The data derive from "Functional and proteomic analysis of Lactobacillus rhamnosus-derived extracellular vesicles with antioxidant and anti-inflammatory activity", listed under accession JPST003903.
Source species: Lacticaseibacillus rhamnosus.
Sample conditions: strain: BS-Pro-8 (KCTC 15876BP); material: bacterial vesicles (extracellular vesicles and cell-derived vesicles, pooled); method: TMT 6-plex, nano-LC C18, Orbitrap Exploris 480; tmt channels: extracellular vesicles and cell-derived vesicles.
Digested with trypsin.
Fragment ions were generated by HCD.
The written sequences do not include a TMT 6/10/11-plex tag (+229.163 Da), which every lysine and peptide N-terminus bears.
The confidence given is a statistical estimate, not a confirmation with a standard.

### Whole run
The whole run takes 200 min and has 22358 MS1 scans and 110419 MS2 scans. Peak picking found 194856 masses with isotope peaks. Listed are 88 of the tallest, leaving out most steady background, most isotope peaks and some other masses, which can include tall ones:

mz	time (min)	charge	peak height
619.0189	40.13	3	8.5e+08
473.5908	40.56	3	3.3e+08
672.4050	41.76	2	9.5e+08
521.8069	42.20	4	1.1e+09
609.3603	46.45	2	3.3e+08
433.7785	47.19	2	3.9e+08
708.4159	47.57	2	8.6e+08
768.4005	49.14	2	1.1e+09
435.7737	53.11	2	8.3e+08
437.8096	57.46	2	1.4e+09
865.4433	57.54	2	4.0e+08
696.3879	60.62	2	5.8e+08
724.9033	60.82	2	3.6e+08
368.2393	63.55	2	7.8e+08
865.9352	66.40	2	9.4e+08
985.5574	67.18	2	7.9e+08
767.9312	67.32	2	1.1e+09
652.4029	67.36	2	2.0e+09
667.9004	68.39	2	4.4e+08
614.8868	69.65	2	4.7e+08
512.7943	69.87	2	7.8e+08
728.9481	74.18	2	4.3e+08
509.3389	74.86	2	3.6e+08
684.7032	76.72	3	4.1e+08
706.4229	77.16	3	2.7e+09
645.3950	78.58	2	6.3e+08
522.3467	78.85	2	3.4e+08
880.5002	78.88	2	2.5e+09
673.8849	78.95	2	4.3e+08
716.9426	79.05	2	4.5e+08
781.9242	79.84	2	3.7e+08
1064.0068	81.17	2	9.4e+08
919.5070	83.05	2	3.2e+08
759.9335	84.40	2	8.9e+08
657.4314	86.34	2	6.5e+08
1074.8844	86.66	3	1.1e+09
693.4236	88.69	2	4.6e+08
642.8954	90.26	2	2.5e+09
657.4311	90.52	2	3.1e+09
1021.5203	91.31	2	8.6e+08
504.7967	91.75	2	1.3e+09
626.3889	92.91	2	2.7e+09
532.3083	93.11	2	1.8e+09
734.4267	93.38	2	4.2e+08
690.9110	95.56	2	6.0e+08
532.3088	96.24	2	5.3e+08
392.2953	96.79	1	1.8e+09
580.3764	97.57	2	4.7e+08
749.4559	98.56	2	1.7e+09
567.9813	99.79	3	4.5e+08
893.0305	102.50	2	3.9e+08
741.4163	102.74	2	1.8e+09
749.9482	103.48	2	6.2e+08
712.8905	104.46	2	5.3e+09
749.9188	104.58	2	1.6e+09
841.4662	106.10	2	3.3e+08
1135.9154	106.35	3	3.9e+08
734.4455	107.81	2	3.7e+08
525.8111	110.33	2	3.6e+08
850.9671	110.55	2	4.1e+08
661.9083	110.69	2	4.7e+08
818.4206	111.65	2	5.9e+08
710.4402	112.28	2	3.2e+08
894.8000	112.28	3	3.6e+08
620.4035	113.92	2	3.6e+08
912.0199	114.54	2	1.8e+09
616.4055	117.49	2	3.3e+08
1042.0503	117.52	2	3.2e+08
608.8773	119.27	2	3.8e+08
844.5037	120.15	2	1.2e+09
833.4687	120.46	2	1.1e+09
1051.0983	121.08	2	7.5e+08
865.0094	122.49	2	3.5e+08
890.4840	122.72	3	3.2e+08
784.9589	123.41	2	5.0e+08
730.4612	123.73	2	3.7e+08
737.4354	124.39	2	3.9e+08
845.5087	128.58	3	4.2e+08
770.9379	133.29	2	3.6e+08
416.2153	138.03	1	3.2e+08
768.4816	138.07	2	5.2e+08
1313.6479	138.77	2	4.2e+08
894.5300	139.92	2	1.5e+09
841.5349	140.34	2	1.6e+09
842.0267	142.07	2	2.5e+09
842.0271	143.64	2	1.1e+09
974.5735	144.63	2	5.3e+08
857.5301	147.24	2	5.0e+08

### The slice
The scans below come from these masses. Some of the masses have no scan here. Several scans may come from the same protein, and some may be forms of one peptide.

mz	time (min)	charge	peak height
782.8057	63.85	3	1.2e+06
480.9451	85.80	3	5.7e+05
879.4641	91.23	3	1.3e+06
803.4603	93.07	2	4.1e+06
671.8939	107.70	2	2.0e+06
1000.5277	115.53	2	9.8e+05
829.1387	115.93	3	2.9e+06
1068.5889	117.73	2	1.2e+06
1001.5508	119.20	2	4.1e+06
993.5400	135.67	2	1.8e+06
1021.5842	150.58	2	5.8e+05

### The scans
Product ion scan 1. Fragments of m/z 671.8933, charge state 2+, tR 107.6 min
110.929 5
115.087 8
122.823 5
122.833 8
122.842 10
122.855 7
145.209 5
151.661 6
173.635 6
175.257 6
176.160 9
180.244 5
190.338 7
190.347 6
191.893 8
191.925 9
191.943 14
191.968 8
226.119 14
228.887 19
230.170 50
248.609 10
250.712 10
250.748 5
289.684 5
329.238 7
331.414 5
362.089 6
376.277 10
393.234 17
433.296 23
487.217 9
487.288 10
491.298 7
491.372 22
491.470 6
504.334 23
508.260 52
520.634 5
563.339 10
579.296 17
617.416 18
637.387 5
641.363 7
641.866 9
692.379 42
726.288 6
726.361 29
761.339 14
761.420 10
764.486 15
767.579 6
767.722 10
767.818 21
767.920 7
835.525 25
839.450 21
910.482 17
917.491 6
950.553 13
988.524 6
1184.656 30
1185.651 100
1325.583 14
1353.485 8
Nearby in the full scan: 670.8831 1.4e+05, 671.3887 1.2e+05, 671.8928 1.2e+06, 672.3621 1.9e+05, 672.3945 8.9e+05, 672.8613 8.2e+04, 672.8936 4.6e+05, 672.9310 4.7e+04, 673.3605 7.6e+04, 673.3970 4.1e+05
Likeliest peptide: YDAFLAGK, 99%
Protein: Gfo/Idh/MocA family oxidoreductase (E6L36_09590, A0A508Z128)
Fragment ions:
b2: 508.260
tag ion: 230.170
b4: 726.361
y6: 835.525
y3: 504.334
y2: 433.296
b5: 839.450
y4: 617.416
b6: 910.482
b1: 393.234
b3: 579.296
y5: 764.486
y7: 950.553
y1: 376.277

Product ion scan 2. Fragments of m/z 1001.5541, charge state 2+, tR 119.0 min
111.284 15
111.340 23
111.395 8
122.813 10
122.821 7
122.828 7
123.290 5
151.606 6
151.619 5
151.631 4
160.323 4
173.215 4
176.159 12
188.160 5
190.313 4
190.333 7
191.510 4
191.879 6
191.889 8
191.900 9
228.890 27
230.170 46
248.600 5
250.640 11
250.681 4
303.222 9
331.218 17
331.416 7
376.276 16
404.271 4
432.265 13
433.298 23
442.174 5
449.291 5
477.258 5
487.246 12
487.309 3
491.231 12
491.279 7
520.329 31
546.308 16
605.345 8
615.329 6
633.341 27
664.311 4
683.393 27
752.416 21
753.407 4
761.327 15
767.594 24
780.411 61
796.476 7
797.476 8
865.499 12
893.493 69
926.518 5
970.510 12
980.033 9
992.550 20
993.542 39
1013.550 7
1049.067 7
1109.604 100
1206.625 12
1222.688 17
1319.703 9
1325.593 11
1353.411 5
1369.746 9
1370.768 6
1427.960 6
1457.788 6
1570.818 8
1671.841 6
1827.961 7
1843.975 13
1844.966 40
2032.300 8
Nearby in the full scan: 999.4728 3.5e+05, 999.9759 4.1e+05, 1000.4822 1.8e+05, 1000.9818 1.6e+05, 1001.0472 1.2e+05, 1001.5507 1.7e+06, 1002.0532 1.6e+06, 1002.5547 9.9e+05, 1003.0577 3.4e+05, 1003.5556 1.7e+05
Likeliest peptide: TTNSFLPSEIYSGK, 99%
Protein: Gfo/Idh/MocA family oxidoreductase (E6L36_09590, A0A508Z128)
Fragment ions:
y8: 1109.604
b6: 893.493
b5: 780.411
tag ion: 230.170
y3: 520.329
y4: 683.393
b4: 633.341
y2: 433.298
a5: 752.416
precursor-H2O²⁺: 992.550
b1: 331.218
y9: 1222.688
y1: 376.276
b3: 546.308
b2: 432.265
b9: 1206.625
a6: 865.499
y10: 1369.746
b10: 1319.703
a1: 303.222
a4: 605.345
y12: 1570.818
y5: 796.476
b4-H2O: 615.329
a2: 404.271

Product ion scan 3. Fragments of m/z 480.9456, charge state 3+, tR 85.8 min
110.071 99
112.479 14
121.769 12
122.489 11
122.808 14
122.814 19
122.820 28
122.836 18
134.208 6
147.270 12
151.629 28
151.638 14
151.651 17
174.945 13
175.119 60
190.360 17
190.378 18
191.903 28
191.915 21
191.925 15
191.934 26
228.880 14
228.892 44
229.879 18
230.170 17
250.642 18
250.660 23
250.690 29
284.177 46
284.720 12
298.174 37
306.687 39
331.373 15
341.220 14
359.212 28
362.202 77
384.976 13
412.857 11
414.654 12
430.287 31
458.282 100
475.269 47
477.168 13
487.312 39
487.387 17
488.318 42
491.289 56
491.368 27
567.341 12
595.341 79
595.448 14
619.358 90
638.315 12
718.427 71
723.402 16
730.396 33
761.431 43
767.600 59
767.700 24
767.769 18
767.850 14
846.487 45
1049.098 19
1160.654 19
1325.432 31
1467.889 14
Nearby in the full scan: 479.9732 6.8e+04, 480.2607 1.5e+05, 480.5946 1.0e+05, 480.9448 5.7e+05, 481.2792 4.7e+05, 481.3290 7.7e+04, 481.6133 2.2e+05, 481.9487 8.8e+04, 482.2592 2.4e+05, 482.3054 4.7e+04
Likeliest peptide: EVHQVMSILR, 99%
Protein: Gfo/Idh/MocA family oxidoreductase (E6L36_09590, A0A508Z128)
Fragment ions:
b2: 458.282
immonium H: 110.071
y5: 619.358
b3: 595.341
b4²⁺: 362.202
y6: 718.427
y1: 175.119
precursor-NH3³⁺: 475.269
y7: 846.487
y4: 488.318
b3²⁺: 298.174
a2: 430.287
b1: 359.212
tag ion: 230.170
b4: 723.402
a3: 567.341

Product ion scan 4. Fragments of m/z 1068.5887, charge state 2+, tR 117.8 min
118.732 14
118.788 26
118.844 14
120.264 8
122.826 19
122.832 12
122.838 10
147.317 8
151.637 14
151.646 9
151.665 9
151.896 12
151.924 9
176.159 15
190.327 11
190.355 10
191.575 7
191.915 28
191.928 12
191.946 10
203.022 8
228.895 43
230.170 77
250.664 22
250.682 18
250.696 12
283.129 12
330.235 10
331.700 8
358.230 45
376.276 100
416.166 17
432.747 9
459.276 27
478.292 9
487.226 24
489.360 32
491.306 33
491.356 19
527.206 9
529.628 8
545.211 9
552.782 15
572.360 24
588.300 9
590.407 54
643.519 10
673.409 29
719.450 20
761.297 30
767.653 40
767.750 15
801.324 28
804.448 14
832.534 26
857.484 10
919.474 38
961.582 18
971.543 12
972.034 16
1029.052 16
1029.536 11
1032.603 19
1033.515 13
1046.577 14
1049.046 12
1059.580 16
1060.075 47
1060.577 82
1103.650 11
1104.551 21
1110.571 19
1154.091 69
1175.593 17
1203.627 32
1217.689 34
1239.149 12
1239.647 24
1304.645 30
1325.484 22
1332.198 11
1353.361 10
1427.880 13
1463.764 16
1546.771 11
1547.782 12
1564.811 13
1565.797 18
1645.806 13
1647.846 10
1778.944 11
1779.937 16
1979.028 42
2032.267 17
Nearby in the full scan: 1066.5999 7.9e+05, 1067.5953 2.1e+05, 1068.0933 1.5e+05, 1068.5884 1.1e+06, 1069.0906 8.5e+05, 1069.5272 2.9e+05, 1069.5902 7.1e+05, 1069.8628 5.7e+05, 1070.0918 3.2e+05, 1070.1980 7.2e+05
Likeliest peptide: QTLTMDNAAELETIK, 99%
Protein: Gfo/Idh/MocA family oxidoreductase (E6L36_09590, A0A508Z128)
Fragment ions:
y1: 376.276
precursor-NH3²⁺ M+1: 1060.577
tag ion: 230.170
y3: 590.407
precursor-NH3²⁺: 1060.075
b1: 358.230
b6: 919.474
y9: 1217.689
y2: 489.360
b10: 1304.645
b4: 673.409
b2: 459.276
y5: 832.534
b3: 572.360
b8: 1104.551
y4: 719.450
y7: 1032.603
y6: 961.582
b9: 1175.593
y11: 1463.764
precursor-H2O²⁺: 1059.580
y14 M+1: 1779.937
b5: 804.448
y12: 1564.811
b7: 1033.515
y12-NH3: 1547.782
b12: 1546.771
y8: 1103.650
y14: 1778.944
a1: 330.235

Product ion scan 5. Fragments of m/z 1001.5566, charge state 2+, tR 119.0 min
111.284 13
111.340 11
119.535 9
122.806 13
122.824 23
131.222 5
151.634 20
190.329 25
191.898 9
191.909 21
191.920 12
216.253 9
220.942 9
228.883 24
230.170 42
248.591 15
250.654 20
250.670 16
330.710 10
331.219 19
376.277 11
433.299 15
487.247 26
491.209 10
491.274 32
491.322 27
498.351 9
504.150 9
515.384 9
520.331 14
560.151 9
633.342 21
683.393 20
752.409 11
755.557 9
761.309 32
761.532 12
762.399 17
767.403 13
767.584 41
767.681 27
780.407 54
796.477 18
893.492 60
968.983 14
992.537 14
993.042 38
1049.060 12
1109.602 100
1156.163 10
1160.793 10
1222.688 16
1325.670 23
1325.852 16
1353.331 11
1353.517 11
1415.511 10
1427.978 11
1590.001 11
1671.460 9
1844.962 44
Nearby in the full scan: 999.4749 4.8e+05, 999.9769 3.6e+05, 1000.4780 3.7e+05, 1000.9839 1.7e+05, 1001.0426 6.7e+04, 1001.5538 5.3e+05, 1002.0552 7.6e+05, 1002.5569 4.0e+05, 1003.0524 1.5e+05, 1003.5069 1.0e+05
Same precursor as scan 2 and at about the same time. Shared peaks include that scan's b6, y1, y2, y3, y4, y5, y8 and y9.
Likeliest peptide: TTNSFLPSEIYSGK, 90%
Protein: Gfo/Idh/MocA family oxidoreductase (E6L36_09590, A0A508Z128)
Fragment ions:
y8: 1109.602
b6: 893.492
b5: 780.407
tag ion: 230.170
precursor-NH3²⁺: 993.042
b4: 633.342
y4: 683.393
b1: 331.219
y5: 796.477
b5-H2O: 762.399
y9: 1222.688
y2: 433.299
y3: 520.331
precursor-H2O²⁺: 992.537
y1: 376.277

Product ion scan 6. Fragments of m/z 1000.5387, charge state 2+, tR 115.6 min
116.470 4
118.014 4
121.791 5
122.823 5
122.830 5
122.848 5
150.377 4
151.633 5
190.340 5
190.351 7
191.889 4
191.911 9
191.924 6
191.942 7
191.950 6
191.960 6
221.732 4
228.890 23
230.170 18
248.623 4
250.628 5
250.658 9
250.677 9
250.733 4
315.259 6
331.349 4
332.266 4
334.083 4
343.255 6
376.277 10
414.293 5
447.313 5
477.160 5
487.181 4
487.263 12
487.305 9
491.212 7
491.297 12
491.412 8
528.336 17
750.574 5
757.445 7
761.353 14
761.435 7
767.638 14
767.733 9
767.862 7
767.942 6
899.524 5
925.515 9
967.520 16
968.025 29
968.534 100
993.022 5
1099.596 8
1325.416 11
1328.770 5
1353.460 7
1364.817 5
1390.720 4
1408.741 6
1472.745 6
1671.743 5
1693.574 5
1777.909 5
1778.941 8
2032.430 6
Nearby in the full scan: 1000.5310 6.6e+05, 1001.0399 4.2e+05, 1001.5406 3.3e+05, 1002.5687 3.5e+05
Likeliest peptide: LANPM[+15.9949]EAEAAYFAK, 90%
Protein: Gfo/Idh/MocA family oxidoreductase (E6L36_09590, A0A508Z128)
Fragment ions:
precursor-CH4SO²⁺: 968.534
tag ion: 230.170
b3: 528.336
y1: 376.277
y8: 1099.596
y4: 757.445
b1: 343.255
y11-CH4SO: 1408.741
y11: 1472.745
a1: 315.259
b2: 414.293
y6: 899.524
y2: 447.313

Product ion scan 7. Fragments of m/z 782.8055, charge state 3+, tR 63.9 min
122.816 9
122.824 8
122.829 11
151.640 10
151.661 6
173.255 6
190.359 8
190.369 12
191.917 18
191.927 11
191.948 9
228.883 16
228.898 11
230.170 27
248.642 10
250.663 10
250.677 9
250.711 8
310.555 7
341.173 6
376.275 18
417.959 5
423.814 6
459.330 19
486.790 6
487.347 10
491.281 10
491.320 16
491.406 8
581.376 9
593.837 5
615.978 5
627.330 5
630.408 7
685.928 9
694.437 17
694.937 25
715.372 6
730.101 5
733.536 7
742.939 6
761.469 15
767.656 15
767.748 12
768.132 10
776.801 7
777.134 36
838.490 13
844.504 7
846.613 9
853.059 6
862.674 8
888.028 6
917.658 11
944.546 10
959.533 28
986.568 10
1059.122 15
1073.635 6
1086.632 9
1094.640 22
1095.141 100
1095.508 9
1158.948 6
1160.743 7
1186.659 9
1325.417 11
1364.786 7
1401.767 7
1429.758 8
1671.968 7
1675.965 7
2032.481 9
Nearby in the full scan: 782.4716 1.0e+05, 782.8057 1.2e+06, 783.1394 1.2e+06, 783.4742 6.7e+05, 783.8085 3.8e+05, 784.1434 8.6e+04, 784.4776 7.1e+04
Likeliest peptide: AETERQEALATALKK, 90%
Protein: Protein RecA (recA, A0A7Y7QFV2)
Fragment ions:
precursor-NH3³⁺: 777.134
tag ion: 230.170
y4²⁺: 459.330
y1: 376.275
y4: 917.658
y3: 846.613
b11: 1429.758
y2: 733.536
precursor-H2O³⁺: 776.801
b11²⁺: 715.372
y3²⁺: 423.814

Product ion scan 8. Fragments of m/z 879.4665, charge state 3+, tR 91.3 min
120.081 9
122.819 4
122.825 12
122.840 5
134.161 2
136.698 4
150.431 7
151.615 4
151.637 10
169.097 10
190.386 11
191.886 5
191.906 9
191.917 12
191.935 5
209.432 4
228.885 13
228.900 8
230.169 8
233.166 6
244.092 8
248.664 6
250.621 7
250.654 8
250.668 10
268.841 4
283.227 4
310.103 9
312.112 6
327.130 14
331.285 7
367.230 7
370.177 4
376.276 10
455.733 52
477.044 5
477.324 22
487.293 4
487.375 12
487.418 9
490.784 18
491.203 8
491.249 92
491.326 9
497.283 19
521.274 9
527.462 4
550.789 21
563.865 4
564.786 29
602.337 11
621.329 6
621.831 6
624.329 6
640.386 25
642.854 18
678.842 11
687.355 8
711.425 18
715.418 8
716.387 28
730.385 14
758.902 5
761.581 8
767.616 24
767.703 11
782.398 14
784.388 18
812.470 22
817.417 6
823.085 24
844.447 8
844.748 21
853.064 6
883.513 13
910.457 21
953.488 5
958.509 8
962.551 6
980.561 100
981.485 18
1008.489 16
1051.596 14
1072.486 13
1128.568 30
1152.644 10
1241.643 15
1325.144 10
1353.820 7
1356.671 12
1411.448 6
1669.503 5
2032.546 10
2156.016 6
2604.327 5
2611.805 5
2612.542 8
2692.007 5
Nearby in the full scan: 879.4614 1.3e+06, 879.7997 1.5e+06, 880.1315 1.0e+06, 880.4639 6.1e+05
Likeliest peptide: HQESAQAFIDQTAPATAYTK, 99%
Protein: Gfo/Idh/MocA family oxidoreductase (E6L36_09590, A0A508Z128)
Fragment ions:
y7: 980.561
b7²⁺: 491.249
b6²⁺: 455.733
b8: 1128.568
b8²⁺: 564.786
y3: 640.386
y5: 812.470
y2: 477.324
b6: 910.457
y7²⁺: 490.784
b12-H2O²⁺: 784.388
y4: 711.425
b7: 981.485
b9: 1241.643
b5: 782.398
y8: 1051.596
y6: 883.513
b10: 1356.671
b10²⁺: 678.842
y1: 376.276
y9: 1152.644
int AP: 169.097
immonium F: 120.081
tag ion: 230.169
int DQ: 244.092
b1: 367.230
b3: 624.329
b9²⁺ M+1: 621.831
y7-H2O: 962.551
b9²⁺: 621.329

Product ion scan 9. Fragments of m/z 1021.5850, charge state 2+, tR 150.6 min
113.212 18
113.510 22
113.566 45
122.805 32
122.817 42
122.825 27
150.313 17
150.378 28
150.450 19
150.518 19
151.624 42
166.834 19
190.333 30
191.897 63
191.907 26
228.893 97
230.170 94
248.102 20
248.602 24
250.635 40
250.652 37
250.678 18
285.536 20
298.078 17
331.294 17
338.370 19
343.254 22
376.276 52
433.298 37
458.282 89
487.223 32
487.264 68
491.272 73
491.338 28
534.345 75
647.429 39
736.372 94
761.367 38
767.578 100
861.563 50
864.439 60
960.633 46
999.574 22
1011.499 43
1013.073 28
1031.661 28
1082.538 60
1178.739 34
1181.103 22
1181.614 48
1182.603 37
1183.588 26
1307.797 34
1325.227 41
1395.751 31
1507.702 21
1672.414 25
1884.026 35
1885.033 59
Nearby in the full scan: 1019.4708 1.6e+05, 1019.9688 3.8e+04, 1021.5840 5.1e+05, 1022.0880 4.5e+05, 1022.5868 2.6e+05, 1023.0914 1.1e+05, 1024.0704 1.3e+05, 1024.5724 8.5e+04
Likeliest peptide: LDYDQFAVTLITGK, 99%
Protein: Gfo/Idh/MocA family oxidoreductase (E6L36_09590, A0A508Z128)
Fragment ions:
b4: 736.372
tag ion: 230.170
b2: 458.282
y3: 534.345
b7: 1082.538
b5: 864.439
y1: 376.276
y6: 861.563
b8: 1181.614
y7: 960.633
b6: 1011.499
y4: 647.429
y2: 433.298
y9: 1178.739
b10: 1395.751
y8: 1031.661
precursor-NH3²⁺: 1013.073
b1: 343.254

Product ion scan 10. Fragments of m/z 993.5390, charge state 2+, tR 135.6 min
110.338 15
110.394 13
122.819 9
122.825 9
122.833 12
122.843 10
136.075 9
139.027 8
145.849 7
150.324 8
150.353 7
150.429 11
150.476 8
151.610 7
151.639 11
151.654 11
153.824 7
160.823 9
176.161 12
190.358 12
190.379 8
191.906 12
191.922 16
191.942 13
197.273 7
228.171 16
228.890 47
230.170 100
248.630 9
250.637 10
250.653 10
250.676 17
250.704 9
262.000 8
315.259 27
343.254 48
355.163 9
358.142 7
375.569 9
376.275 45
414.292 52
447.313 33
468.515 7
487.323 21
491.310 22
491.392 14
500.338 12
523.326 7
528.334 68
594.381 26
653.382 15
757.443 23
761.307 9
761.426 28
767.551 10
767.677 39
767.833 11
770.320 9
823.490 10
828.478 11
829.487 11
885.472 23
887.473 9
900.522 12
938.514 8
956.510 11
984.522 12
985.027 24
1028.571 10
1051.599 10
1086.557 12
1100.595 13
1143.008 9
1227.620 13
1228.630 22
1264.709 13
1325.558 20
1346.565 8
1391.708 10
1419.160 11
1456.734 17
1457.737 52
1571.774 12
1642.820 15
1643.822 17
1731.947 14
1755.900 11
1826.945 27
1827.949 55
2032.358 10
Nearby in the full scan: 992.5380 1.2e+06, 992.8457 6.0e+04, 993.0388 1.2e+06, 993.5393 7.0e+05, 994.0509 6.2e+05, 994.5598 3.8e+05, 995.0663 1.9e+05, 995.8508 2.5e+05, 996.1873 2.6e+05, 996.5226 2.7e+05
Likeliest peptide: LANPMEAEAAYFAK picked at isotope +2, 99%
Protein: Gfo/Idh/MocA family oxidoreductase (E6L36_09590, A0A508Z128)
Fragment ions:
tag ion: 230.170
b3: 528.334
b2: 414.292
y11 M+1: 1457.737
b1: 343.254
y1: 376.275
y2: 447.313
a1: 315.259
y3: 594.381
b6: 885.472
y4: 757.443
y9: 1228.630
y11: 1456.734
b10: 1227.620
a3: 500.338
y5 M+1: 829.487
b7: 956.510
y5: 828.478
y7: 1028.571
immonium Y: 136.075
int PME: 358.142

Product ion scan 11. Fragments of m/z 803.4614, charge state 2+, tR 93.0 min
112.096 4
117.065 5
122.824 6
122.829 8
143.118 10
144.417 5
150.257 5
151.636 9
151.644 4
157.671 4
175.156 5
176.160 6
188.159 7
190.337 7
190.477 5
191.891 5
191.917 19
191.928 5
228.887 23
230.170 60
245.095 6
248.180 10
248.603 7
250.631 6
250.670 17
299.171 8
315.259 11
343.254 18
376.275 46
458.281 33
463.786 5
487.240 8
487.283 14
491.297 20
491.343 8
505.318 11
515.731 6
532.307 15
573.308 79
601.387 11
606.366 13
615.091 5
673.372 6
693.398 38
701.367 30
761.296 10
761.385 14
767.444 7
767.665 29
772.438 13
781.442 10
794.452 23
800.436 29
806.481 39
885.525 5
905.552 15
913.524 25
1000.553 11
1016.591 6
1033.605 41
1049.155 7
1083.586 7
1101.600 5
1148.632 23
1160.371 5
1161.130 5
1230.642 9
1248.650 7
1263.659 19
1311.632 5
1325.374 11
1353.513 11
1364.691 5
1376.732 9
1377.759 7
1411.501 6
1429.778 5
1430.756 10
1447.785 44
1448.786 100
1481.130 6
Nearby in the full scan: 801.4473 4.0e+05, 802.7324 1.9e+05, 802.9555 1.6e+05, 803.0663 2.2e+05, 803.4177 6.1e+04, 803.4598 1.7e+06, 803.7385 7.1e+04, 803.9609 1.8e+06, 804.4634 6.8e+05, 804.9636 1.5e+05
Likeliest peptide: LDDQVLSTEK, 99%
Protein: Gfo/Idh/MocA family oxidoreductase (E6L36_09590, A0A508Z128)
Fragment ions:
b3: 573.308
tag ion: 230.170
y1: 376.275
y7: 1033.605
y5: 806.481
y4: 693.398
b2: 458.281
b4: 701.367
b5: 800.436
b6: 913.524
precursor-H2O²⁺: 794.452
y8: 1148.632
y9: 1263.659
b1: 343.254
y6: 905.552
y3: 606.366
a5: 772.438
y2: 505.318
b7: 1000.553
a1: 315.259
b9: 1230.642
b8-H2O: 1083.586
y7-NH3: 1016.591
a4: 673.372
a6: 885.525
b8: 1101.600

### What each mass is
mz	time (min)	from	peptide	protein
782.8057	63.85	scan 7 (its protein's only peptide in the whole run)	AETERQEALATALKK	recA (rests on one peptide)
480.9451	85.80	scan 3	EVHQVMSILR	Gfo/Idh/MocA family oxidoreductase (A0A508Z128)
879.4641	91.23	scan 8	HQESAQAFIDQTAPATAYTK	Gfo/Idh/MocA family oxidoreductase (A0A508Z128)
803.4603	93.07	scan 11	LDDQVLSTEK	Gfo/Idh/MocA family oxidoreductase (A0A508Z128)
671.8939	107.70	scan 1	YDAFLAGK	Gfo/Idh/MocA family oxidoreductase (A0A508Z128)
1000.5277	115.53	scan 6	LANPM[+15.9949]EAEAAYFAK	Gfo/Idh/MocA family oxidoreductase (A0A508Z128)
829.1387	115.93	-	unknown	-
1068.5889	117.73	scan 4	QTLTMDNAAELETIK	Gfo/Idh/MocA family oxidoreductase (A0A508Z128)
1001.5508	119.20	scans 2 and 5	TTNSFLPSEIYSGK	Gfo/Idh/MocA family oxidoreductase (A0A508Z128)
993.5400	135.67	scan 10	LANPMEAEAAYFAK picked at isotope +2	Gfo/Idh/MocA family oxidoreductase (A0A508Z128)
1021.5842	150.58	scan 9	LDYDQFAVTLITGK	Gfo/Idh/MocA family oxidoreductase (A0A508Z128)

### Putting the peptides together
- Scans 1, 2, 3, 4, 5, 6, 8, 9, 10 and 11: 8 peptides of Gfo/Idh/MocA family oxidoreductase (E6L36_09590, A0A508Z128). These scans cover residues 35-54, 155-162, 216-282 and 301-310 of its 317 residues.